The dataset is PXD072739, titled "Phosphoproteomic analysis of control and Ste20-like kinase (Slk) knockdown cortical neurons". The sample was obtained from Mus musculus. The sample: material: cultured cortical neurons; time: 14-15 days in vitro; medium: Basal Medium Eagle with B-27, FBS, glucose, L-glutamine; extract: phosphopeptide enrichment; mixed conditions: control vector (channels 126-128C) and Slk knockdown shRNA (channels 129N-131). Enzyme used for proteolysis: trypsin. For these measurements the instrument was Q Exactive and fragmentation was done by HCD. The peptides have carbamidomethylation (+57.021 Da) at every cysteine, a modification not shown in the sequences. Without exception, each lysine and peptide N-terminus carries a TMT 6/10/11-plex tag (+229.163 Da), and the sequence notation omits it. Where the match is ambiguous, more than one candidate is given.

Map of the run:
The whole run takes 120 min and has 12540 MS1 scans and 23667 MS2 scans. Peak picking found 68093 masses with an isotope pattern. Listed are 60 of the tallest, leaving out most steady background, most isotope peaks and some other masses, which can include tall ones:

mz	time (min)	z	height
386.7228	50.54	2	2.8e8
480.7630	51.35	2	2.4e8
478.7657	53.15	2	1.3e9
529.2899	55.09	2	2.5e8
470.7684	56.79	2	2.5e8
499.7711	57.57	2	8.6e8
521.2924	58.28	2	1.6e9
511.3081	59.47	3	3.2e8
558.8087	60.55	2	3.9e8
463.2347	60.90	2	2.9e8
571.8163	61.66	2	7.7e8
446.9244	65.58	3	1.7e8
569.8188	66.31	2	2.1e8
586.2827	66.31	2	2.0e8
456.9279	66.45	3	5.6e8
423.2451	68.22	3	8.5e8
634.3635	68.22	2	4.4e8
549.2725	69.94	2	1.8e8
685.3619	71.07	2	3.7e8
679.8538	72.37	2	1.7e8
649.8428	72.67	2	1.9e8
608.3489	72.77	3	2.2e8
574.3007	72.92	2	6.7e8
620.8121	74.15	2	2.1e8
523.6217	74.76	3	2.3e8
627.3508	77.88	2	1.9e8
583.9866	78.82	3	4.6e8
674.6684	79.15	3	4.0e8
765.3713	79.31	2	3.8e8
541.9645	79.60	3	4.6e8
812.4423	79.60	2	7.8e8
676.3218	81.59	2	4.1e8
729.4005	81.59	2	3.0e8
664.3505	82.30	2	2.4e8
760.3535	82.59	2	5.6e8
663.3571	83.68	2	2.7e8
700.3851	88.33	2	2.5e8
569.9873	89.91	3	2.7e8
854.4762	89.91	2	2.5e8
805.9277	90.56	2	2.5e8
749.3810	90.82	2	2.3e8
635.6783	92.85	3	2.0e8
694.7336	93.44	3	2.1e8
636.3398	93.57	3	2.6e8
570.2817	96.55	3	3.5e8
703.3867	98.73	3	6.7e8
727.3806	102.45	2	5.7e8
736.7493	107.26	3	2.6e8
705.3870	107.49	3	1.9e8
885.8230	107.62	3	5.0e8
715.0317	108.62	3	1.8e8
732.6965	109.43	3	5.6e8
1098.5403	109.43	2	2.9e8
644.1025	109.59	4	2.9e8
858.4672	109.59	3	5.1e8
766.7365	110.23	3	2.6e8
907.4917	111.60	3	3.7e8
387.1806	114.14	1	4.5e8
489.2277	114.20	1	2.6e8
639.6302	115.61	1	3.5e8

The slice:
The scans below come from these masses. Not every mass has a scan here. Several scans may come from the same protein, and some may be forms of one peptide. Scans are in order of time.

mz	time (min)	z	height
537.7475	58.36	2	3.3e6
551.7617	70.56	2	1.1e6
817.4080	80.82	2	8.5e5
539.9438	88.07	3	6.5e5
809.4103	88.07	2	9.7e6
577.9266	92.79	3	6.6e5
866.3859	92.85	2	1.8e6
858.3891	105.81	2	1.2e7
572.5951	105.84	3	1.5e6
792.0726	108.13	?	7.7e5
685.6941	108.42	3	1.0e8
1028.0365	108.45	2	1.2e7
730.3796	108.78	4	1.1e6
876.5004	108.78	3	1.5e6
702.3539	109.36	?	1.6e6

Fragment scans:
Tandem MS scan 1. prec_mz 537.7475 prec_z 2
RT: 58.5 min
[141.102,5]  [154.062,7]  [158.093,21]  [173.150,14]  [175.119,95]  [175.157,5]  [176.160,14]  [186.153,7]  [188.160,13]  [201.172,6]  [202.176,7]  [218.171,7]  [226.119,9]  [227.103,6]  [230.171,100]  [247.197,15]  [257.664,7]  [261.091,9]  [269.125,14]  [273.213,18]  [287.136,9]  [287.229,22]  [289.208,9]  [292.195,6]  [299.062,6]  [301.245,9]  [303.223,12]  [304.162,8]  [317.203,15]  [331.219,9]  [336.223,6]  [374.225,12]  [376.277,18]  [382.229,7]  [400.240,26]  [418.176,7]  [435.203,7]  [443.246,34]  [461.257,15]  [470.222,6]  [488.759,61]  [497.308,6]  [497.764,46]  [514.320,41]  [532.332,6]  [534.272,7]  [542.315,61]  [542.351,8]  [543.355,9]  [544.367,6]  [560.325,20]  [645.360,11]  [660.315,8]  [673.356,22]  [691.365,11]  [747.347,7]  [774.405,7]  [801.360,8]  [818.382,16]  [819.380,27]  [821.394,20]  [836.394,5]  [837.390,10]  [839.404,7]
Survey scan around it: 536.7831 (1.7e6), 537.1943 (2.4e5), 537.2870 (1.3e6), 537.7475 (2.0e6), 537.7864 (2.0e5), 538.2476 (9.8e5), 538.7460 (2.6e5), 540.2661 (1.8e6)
Fragment matches: y1 at 175.119 | y2 at 304.162 | y3 at 435.203 | y4 at 534.272 | b1 at 317.203 | b2 at 374.225 | y1-NH3 at 158.093 | y2-NH3 at 287.136 | y3-NH3 at 418.176 | y6-H3PO4 at 660.315 | b3-H3PO4 at 443.246 | b4-H3PO4 at 542.315 | b5-H3PO4 at 673.356 | a1 at 289.208 | parent-H3PO4^2+ at 488.759 | intact tag at 230.171
Shortlist:
* SGS(+79.97)VMER [99%]
Protein: Trafficking protein particle complex subunit 14 (Trappc14, Q3UTZ3)

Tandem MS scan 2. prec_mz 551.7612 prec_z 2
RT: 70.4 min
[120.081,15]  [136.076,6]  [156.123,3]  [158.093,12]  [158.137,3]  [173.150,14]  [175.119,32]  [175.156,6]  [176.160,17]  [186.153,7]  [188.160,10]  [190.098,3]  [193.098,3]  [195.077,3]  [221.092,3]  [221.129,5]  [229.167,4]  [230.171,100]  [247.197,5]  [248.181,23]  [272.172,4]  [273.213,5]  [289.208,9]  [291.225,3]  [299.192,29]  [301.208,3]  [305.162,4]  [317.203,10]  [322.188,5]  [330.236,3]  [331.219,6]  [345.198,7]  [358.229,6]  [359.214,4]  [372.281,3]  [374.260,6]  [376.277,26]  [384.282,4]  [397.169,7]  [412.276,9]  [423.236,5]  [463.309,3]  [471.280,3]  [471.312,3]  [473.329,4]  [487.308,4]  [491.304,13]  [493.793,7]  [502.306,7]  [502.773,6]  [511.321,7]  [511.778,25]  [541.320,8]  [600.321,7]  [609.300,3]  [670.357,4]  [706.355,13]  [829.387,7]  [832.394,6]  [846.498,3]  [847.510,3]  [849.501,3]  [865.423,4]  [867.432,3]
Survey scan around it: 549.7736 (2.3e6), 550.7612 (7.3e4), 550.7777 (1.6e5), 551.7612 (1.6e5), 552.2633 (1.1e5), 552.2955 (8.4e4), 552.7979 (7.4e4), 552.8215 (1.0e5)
Fragment matches: y1 at 175.119 | y2 at 322.188 | y3 at 423.236 | y5 at 609.300 | y6 at 706.355 | b1 at 397.169 | y1-NH3 at 158.093 | y2-NH3 at 305.162 | parent-H3PO4^2+ at 502.773 | imm. F at 120.081 | intact tag at 230.171
Shortlist:
* S(+79.97)PGETFR [99%]
Protein: Trafficking protein particle complex subunit 14 (Trappc14, Q3UTZ3)

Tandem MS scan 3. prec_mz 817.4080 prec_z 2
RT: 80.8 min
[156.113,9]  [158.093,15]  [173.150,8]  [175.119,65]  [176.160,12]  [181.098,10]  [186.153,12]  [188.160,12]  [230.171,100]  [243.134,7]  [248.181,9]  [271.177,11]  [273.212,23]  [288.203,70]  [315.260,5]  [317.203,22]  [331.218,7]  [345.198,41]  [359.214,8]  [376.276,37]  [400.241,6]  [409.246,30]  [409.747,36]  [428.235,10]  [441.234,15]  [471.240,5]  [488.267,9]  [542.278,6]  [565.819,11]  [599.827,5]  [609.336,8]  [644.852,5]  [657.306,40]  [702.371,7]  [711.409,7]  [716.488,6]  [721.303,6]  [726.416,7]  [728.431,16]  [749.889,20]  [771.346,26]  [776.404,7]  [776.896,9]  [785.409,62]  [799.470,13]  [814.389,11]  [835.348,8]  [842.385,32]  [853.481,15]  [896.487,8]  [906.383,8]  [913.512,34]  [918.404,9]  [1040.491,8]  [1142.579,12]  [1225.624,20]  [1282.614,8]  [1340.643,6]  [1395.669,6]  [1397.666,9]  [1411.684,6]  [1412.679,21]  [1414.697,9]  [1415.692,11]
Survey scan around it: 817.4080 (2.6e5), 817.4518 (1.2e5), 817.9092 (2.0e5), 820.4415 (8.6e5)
Fragment matches: y1 at 175.119 | y2 at 288.203 | y6 at 728.431 | y7 at 799.470 | y7^2+ at 400.241 | y8 at 913.512 | y10 at 1142.579 | b1 at 345.198 | b4 at 721.303 | b5 at 835.348 | b6 at 906.383 | y1-NH3 at 158.093 | y2-NH3 at 271.177 | y6-NH3 at 711.409 | y8-NH3 at 896.487 | y11-CH4SO at 1225.624 | b2-CH4SO at 428.235 | b3-CH4SO at 542.278 | b4-CH4SO at 657.306 | b5-CH4SO at 771.346 | b6-CH4SO at 842.385 | b8-CH4SO at 1040.491 | b10-CH4SO at 1282.614 | a1 at 317.203 | parent-CH4SO^2+ at 785.409 | internal PTIE at 441.234 | intact tag at 230.171
Shortlist:
* DM(+15.99)NDNAPTIEIR [99%]
Protein: Protocadherin 1 (Pcdh1, F7BJK1)

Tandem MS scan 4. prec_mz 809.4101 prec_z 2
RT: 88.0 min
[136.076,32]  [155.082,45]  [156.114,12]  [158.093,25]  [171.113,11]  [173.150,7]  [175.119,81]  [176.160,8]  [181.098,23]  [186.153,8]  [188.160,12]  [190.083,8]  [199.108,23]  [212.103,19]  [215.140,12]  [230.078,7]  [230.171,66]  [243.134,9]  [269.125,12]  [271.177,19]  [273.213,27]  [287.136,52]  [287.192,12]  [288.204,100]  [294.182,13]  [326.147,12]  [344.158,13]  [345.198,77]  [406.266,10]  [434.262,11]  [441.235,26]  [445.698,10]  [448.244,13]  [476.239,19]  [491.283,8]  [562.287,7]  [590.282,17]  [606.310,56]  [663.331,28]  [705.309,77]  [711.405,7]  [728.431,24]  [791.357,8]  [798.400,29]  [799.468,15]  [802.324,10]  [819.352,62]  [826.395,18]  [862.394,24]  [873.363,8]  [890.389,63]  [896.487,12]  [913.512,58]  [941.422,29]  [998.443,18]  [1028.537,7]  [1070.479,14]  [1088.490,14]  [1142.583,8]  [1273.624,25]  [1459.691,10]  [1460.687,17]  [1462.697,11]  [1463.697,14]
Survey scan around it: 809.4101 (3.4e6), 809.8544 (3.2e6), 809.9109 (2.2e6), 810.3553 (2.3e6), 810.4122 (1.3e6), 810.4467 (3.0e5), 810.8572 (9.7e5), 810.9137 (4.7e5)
Against scan 3, this peptide measures about 16.00 Da lighter. The peaks in common include scan 3's b1, y1, y2, y6, y7, y8 and y10. Shifted by that mass: that scan's b4 to 705.309, b5 to 819.352, b6 to 890.389.
Fragment matches: y1 at 175.119 | y2 at 288.204 | y6 at 728.431 | y7 at 799.468 | y8 at 913.512 | y9 at 1028.537 | y10 at 1142.583 | y11 at 1273.624 | b1 at 345.198 | b2 at 476.239 | b3 at 590.282 | b4 at 705.309 | b5 at 819.352 | b6 at 890.389 | b8 at 1088.490 | y1-NH3 at 158.093 | y2-NH3 at 271.177 | y6-NH3 at 711.405 | y8-NH3 at 896.487 | b5-NH3 at 802.324 | b6-NH3 at 873.363 | b8-H2O at 1070.479 | a2 at 448.244 | a3 at 562.287 | a5 at 791.357 | a6 at 862.394 | internal PT-CO at 171.113 | internal PT-H2O at 181.098 | internal PT at 199.108 | internal TI at 215.140 | internal ND at 230.078 | internal IE at 243.134 | internal PTIE at 441.235 | intact tag at 230.171
Shortlist:
* DMNDNAPTIEIR [99%]
Protein: Protocadherin 1 (Pcdh1, F7BJK1)

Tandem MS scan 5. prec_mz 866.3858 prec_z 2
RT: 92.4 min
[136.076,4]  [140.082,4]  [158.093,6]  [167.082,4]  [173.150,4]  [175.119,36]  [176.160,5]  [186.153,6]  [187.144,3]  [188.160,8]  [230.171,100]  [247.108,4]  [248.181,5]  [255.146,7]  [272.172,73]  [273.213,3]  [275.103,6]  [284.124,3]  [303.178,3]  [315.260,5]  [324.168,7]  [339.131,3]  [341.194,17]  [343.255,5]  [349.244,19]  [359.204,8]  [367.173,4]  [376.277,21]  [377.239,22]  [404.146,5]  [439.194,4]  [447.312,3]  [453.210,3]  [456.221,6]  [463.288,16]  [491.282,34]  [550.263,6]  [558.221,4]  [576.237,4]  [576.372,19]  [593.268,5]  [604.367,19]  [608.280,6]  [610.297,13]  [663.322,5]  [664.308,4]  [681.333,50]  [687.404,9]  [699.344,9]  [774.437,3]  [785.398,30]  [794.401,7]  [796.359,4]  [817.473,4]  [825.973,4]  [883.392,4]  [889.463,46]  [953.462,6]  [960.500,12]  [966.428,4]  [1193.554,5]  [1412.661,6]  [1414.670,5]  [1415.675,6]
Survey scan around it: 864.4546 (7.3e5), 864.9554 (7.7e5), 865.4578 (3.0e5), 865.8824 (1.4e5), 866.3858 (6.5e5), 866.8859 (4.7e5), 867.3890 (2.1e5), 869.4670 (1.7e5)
Fragment matches: y1 at 175.119 | y2 at 272.172 | b1 at 377.239 | b2 at 491.282 | b3 at 604.367 | b6 at 953.462 | y1-NH3 at 158.093 | y2-NH3 at 255.146 | y3-H3PO4 at 341.194 | y4-H3PO4 at 456.221 | y6-H3PO4 at 610.297 | y7-H3PO4 at 681.333 | y8-H3PO4 at 796.359 | y9-H3PO4 at 883.392 | b4-CH4SO at 687.404 | b5-CH4SO at 774.437 | b6-CH4SO at 889.463 | b7-CH4SO at 960.500 | a1 at 349.244 | a2 at 463.288 | a3 at 576.372 | internal DAP at 284.124 | intact tag at 230.171
Shortlist:
* FNLM(+15.99)SDAPGDS(+79.97)PR [99%]
Protein: Protocadherin 1 (Pcdh1, F7BJK1)

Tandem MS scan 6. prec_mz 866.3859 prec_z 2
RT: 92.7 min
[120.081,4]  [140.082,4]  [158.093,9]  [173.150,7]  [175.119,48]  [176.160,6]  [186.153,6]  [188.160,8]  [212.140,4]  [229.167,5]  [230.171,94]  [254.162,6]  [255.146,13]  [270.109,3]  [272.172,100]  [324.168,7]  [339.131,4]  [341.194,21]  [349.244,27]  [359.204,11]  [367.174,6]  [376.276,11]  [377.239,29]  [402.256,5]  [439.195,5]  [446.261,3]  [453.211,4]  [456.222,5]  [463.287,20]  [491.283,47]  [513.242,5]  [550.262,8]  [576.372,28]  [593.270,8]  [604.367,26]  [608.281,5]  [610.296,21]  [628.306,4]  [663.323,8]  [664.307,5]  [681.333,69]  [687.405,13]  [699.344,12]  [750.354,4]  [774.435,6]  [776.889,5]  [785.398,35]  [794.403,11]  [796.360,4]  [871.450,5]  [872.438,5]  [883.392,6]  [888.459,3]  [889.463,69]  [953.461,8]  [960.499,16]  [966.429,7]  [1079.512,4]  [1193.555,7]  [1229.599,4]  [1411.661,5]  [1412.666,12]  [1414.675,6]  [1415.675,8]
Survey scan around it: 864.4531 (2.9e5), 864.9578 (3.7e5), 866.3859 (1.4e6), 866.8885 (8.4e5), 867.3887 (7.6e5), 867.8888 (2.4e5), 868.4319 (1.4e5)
Same precursor as scan 5 and at about the same time. Shared peaks include that scan's b1, b2, b3, b6, y1 and y2.
Fragment matches: y1 at 175.119 | y2 at 272.172 | b1 at 377.239 | b2 at 491.283 | b3 at 604.367 | b6 at 953.461 | y1-NH3 at 158.093 | y2-H2O at 254.162 | y2-NH3 at 255.146 | y3-H3PO4 at 341.194 | y4-H3PO4 at 456.222 | y5-H3PO4 at 513.242 | y6-H3PO4 at 610.296 | y7-H3PO4 at 681.333 | y8-H3PO4 at 796.360 | y9-H3PO4 at 883.392 | b4-CH4SO at 687.405 | b5-CH4SO at 774.435 | b6-CH4SO at 889.463 | b7-CH4SO at 960.499 | b10-CH4SO at 1229.599 | a1 at 349.244 | a2 at 463.287 | a3 at 576.372 | internal PGD at 270.109 | imm. F at 120.081 | intact tag at 230.171
Shortlist:
* FNLM(+15.99)SDAPGDS(+79.97)PR [99%]
Protein: Protocadherin 1 (Pcdh1, F7BJK1)

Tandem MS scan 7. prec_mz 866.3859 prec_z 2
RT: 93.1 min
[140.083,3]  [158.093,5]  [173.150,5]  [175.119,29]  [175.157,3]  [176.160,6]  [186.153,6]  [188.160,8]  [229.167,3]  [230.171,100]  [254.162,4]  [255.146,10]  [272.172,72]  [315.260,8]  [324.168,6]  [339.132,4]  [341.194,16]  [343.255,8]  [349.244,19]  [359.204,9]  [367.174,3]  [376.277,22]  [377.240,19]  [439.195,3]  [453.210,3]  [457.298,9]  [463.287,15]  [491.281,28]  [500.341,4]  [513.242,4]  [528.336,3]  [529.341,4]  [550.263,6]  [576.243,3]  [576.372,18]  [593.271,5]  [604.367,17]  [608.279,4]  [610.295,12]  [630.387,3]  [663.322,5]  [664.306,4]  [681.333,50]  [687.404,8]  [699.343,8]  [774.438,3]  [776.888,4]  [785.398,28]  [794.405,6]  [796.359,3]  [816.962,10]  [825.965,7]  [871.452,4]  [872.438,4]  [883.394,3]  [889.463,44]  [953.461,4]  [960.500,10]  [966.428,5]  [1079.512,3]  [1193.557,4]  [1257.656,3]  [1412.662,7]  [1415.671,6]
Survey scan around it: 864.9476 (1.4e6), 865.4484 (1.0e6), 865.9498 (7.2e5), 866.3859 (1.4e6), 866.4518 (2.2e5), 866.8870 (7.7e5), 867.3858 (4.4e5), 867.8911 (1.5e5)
The same precursor as scan 6 and at about the same time. The peaks in common include scan 6's b1, b2, b3, b6, y1 and y2.
Fragment matches: y1 at 175.119 | y2 at 272.172 | b1 at 377.240 | b2 at 491.281 | b3 at 604.367 | b6 at 953.461 | y1-NH3 at 158.093 | y2-H2O at 254.162 | y2-NH3 at 255.146 | y3-H3PO4 at 341.194 | y5-H3PO4 at 513.242 | y6-H3PO4 at 610.295 | y7-H3PO4 at 681.333 | y8-H3PO4 at 796.359 | y9-H3PO4 at 883.394 | b4-CH4SO at 687.404 | b5-CH4SO at 774.438 | b6-CH4SO at 889.463 | b7-CH4SO at 960.500 | a1 at 349.244 | a2 at 463.287 | a3 at 576.372 | intact tag at 230.171
Shortlist:
* FNLM(+15.99)SDAPGDS(+79.97)PR [99%]
Protein: Protocadherin 1 (Pcdh1, F7BJK1)

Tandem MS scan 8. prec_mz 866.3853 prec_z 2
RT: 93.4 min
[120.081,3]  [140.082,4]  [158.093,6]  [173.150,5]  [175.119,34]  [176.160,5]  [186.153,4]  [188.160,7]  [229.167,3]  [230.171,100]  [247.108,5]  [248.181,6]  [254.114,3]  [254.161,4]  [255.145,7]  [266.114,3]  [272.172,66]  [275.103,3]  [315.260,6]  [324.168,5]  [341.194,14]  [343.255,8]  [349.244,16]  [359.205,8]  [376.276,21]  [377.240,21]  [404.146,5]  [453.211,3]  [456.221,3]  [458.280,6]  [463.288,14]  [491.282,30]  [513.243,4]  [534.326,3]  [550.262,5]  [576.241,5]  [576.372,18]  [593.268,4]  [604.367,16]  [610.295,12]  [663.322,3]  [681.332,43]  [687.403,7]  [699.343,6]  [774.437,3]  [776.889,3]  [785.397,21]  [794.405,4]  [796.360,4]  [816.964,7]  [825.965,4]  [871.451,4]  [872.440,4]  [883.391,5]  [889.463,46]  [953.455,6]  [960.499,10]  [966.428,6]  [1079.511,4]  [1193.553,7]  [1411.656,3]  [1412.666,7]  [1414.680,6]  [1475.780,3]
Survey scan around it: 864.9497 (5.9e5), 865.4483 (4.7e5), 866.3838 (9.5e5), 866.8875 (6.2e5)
The same precursor as scan 5. The peaks in common include scan 5's b1, b2, b3, b6, y1 and y2.
Fragment matches: y1 at 175.119 | y2 at 272.172 | b1 at 377.240 | b2 at 491.282 | b3 at 604.367 | b6 at 953.455 | y1-NH3 at 158.093 | y2-H2O at 254.161 | y2-NH3 at 255.145 | y3-H3PO4 at 341.194 | y4-H3PO4 at 456.221 | y5-H3PO4 at 513.243 | y6-H3PO4 at 610.295 | y7-H3PO4 at 681.332 | y8-H3PO4 at 796.360 | y9-H3PO4 at 883.391 | b4-CH4SO at 687.403 | b5-CH4SO at 774.437 | b6-CH4SO at 889.463 | b7-CH4SO at 960.499 | a1 at 349.244 | a2 at 463.288 | a3 at 576.372 | imm. F at 120.081 | intact tag at 230.171
Shortlist:
* FNLM(+15.99)SDAPGDS(+79.97)PR [99%]
Protein: Protocadherin 1 (Pcdh1, F7BJK1)

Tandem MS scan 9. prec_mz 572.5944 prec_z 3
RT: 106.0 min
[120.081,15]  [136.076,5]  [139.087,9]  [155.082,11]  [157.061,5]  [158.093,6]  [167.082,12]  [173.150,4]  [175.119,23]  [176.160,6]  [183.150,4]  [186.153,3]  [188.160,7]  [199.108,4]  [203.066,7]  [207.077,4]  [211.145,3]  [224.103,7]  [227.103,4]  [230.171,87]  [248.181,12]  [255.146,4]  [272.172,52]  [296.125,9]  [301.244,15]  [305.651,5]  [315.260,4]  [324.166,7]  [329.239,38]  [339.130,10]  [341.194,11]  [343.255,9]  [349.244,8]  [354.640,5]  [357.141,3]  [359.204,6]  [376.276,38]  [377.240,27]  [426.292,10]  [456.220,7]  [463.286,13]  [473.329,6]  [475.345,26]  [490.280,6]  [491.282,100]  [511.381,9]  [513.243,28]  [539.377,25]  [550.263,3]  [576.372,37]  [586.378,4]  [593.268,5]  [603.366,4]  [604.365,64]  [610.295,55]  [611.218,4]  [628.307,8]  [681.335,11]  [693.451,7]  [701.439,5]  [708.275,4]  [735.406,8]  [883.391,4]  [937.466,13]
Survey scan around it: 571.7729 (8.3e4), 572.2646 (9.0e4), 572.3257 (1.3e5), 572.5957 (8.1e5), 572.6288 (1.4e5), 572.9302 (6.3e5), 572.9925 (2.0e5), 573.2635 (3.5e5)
Compared with scan 8, the neutral mass is about 15.99 Da lighter. Shared peaks include scan 8's b1, b2, b3, y1 and y2. Shifted by that mass: that scan's b6 to 937.466.
Fragment matches: y1 at 175.119 | y2 at 272.172 | y5 at 611.218 | y6 at 708.275 | y6^2+ at 354.640 | b1 at 377.240 | b2 at 491.282 | b3 at 604.365 | b4 at 735.406 | b6 at 937.466 | y1-NH3 at 158.093 | y2-NH3 at 255.146 | y3-H3PO4 at 341.194 | y4-H3PO4 at 456.220 | y5-H3PO4 at 513.243 | y6-H3PO4 at 610.295 | y6-H3PO4^2+ at 305.651 | y7-H3PO4 at 681.335 | y9-H3PO4 at 883.391 | a1 at 349.244 | a2 at 463.286 | a3 at 576.372 | internal PG at 155.082 | internal SD at 203.066 | imm. F at 120.081 | intact tag at 230.171
Shortlist:
* FNLMSDAPGDS(+79.97)PR [99%]
Protein: Protocadherin 1 (Pcdh1, F7BJK1)

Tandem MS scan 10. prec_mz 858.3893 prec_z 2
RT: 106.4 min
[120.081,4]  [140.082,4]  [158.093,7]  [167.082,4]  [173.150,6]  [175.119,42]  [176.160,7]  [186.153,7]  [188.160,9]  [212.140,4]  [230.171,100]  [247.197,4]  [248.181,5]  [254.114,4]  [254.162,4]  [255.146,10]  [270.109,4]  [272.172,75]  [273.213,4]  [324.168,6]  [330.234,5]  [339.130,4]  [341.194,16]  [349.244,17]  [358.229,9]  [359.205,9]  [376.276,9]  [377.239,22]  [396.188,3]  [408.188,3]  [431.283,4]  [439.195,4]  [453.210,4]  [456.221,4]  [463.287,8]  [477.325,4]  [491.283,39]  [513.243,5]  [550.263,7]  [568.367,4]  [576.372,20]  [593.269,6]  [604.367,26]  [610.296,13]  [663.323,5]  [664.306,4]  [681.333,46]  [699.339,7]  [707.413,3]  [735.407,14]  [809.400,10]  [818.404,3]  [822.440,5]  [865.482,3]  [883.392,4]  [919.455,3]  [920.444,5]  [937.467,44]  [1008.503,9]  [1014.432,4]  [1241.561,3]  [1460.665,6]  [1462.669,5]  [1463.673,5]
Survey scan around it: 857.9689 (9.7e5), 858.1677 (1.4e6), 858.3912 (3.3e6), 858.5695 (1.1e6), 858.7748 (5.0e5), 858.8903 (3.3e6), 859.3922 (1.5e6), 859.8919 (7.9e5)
The same neutral mass as scan 9, in a different charge state and at about the same time. The peaks in common include that scan's b1, b2, b3, b4, b6, y1 and y2.
Fragment matches: y1 at 175.119 | y2 at 272.172 | b1 at 377.239 | b2 at 491.283 | b3 at 604.367 | b4 at 735.407 | b5 at 822.440 | b6 at 937.467 | b7 at 1008.503 | y1-NH3 at 158.093 | y2-H2O at 254.162 | y2-NH3 at 255.146 | y3-H3PO4 at 341.194 | y4-H3PO4 at 456.221 | y5-H3PO4 at 513.243 | y6-H3PO4 at 610.296 | y7-H3PO4 at 681.333 | y9-H3PO4 at 883.392 | y10-H3PO4 at 1014.432 | y12-H3PO4 at 1241.561 | b6-H2O at 919.455 | b6-NH3 at 920.444 | a1 at 349.244 | a2 at 463.287 | a3 at 576.372 | a4 at 707.413 | parent-H3PO4^2+ at 809.400 | internal PGD at 270.109 | imm. F at 120.081 | intact tag at 230.171
Shortlist:
* FNLMSDAPGDS(+79.97)PR [99%]
Protein: Protocadherin 1 (Pcdh1, F7BJK1)

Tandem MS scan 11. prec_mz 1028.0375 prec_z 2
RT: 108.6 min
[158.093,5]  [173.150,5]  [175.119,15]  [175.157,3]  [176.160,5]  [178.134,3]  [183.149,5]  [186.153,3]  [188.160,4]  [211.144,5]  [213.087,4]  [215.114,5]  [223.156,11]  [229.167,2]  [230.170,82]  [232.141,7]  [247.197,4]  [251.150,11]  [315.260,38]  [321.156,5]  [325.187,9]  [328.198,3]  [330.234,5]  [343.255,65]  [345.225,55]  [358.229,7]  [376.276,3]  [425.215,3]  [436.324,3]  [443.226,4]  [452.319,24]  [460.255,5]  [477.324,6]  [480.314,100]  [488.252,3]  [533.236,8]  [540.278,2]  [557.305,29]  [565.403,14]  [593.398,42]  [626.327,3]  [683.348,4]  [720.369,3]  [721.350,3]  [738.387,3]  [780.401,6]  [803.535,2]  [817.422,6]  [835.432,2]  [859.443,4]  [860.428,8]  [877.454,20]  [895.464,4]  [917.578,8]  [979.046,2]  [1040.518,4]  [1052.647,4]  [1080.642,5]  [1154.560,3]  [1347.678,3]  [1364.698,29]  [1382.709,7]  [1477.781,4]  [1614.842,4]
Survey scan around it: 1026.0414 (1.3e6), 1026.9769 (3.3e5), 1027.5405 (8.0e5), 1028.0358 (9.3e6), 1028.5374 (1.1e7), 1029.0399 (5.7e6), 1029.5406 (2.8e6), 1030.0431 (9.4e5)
Fragment matches: y1 at 175.119 | y2 at 232.141 | y3 at 345.225 | y4 at 460.255 | y5 at 557.305 | b1 at 343.255 | b2 at 480.314 | b3 at 593.398 | b5 at 803.535 | b6 at 917.578 | b7 at 1080.642 | y1-NH3 at 158.093 | y2-NH3 at 215.114 | y3-NH3 at 328.198 | y4-NH3 at 443.226 | y5-NH3 at 540.278 | y6-H3PO4 at 626.327 | y7-H3PO4 at 683.348 | y8-H3PO4 at 780.401 | y9-H3PO4 at 877.454 | y10-H3PO4 at 1040.518 | y11-H3PO4 at 1154.560 | y13-H3PO4 at 1364.698 | y14-H3PO4 at 1477.781 | y15-H3PO4 at 1614.842 | a1 at 315.260 | a2 at 452.319 | a3 at 565.403 | a7 at 1052.647 | parent-H3PO4^2+ at 979.046 | internal LP-CO at 183.149 | internal LP at 211.144 | internal PD at 213.087 | internal HL-CO at 223.156 | internal HL at 251.150 | internal PLN at 325.187 | internal PLNY at 488.252 | intact tag at 230.170
Shortlist:
* IHLPLNYPPGS(+79.97)PDLGR [99%]
Protein: Protocadherin 1 (Pcdh1, F7BJK1)

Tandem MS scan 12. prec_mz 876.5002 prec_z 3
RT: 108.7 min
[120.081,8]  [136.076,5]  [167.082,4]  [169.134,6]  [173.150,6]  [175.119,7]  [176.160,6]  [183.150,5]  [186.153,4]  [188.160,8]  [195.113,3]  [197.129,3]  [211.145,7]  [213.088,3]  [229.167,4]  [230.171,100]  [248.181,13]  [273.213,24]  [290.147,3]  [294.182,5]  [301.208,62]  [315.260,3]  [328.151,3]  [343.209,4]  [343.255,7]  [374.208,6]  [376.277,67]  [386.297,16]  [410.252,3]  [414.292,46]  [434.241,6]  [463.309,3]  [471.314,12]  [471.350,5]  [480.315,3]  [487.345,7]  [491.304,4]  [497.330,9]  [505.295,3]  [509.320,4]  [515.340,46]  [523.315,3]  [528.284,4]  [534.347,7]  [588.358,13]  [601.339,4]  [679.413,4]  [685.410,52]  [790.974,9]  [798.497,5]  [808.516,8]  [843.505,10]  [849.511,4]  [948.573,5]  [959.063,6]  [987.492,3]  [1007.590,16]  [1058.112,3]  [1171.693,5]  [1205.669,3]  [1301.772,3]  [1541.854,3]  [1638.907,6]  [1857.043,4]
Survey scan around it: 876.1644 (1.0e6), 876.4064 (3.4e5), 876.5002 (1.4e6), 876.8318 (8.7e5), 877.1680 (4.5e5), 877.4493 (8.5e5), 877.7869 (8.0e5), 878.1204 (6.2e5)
Fragment matches: y1 at 376.277 | y2 at 491.304 | y3 at 588.358 | y4 at 685.410 | y4^2+ at 343.209 | y5 at 798.497 | y8 at 1171.693 | y12^2+ at 790.974 | b1 at 301.208 | b2 at 414.292 | b3 at 515.340 | b6 at 808.516 | y16-H3PO4^2+ at 959.063 | y17-H3PO4^2+ at 1007.590 | y18-H3PO4^2+ at 1058.112 | b3-H2O at 497.330 | b8-H3PO4 at 948.573 | b12-H3PO4^2+ at 679.413 | a1 at 273.213 | a2 at 386.297 | a3 at 487.345 | parent-H3PO4^3+ at 843.505 | internal PV-CO at 169.134 | internal PL-CO at 183.150 | internal PP at 195.113 | internal PV at 197.129 | internal PL at 211.145 | internal PD at 213.088 | internal PPV at 294.182 | internal PLY at 374.208 | internal PVGR at 410.252 | imm. Y at 136.076 | intact tag at 230.171
Shortlist:
* AITPPVAS(+79.97)PVGRPLYLPPDK as its M+1 isotope [99%]
Protein: Trafficking protein particle complex subunit 14 (Trappc14, Q3UTZ3)

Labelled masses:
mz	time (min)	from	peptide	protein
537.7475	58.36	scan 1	SGS(+79.97)VMER	Trappc14
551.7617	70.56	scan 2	S(+79.97)PGETFR	Trappc14
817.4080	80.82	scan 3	DM(+15.99)NDNAPTIEIR	Pcdh1
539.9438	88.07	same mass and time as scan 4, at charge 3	DMNDNAPTIEIR	Pcdh1
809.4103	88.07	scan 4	DMNDNAPTIEIR	Pcdh1
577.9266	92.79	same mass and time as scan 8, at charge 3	FNLM(+15.99)SDAPGDS(+79.97)PR	Pcdh1
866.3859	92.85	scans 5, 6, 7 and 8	FNLM(+15.99)SDAPGDS(+79.97)PR	Pcdh1
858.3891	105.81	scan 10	FNLMSDAPGDS(+79.97)PR	Pcdh1
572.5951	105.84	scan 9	FNLMSDAPGDS(+79.97)PR	Pcdh1
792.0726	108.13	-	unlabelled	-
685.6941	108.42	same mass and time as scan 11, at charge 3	IHLPLNYPPGS(+79.97)PDLGR	Pcdh1
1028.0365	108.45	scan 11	IHLPLNYPPGS(+79.97)PDLGR	Pcdh1
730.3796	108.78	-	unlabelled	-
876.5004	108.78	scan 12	AITPPVAS(+79.97)PVGRPLYLPPDK as its M+1 isotope	Trappc14
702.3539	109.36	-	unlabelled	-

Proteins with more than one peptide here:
- Scans 1, 2 and 12: 3 peptides of Trafficking protein particle complex subunit 14 (Trappc14, Q3UTZ3). These scans cover residues 197-203, 531-537 and 539-558 of its 580 residues.
- Scans 3, 4, 5, 6, 7, 8, 9, 10 and 11: 3 peptides of Protocadherin 1 (Pcdh1, F7BJK1). These scans cover residues 218-229 and 778-806 of its 1077 residues.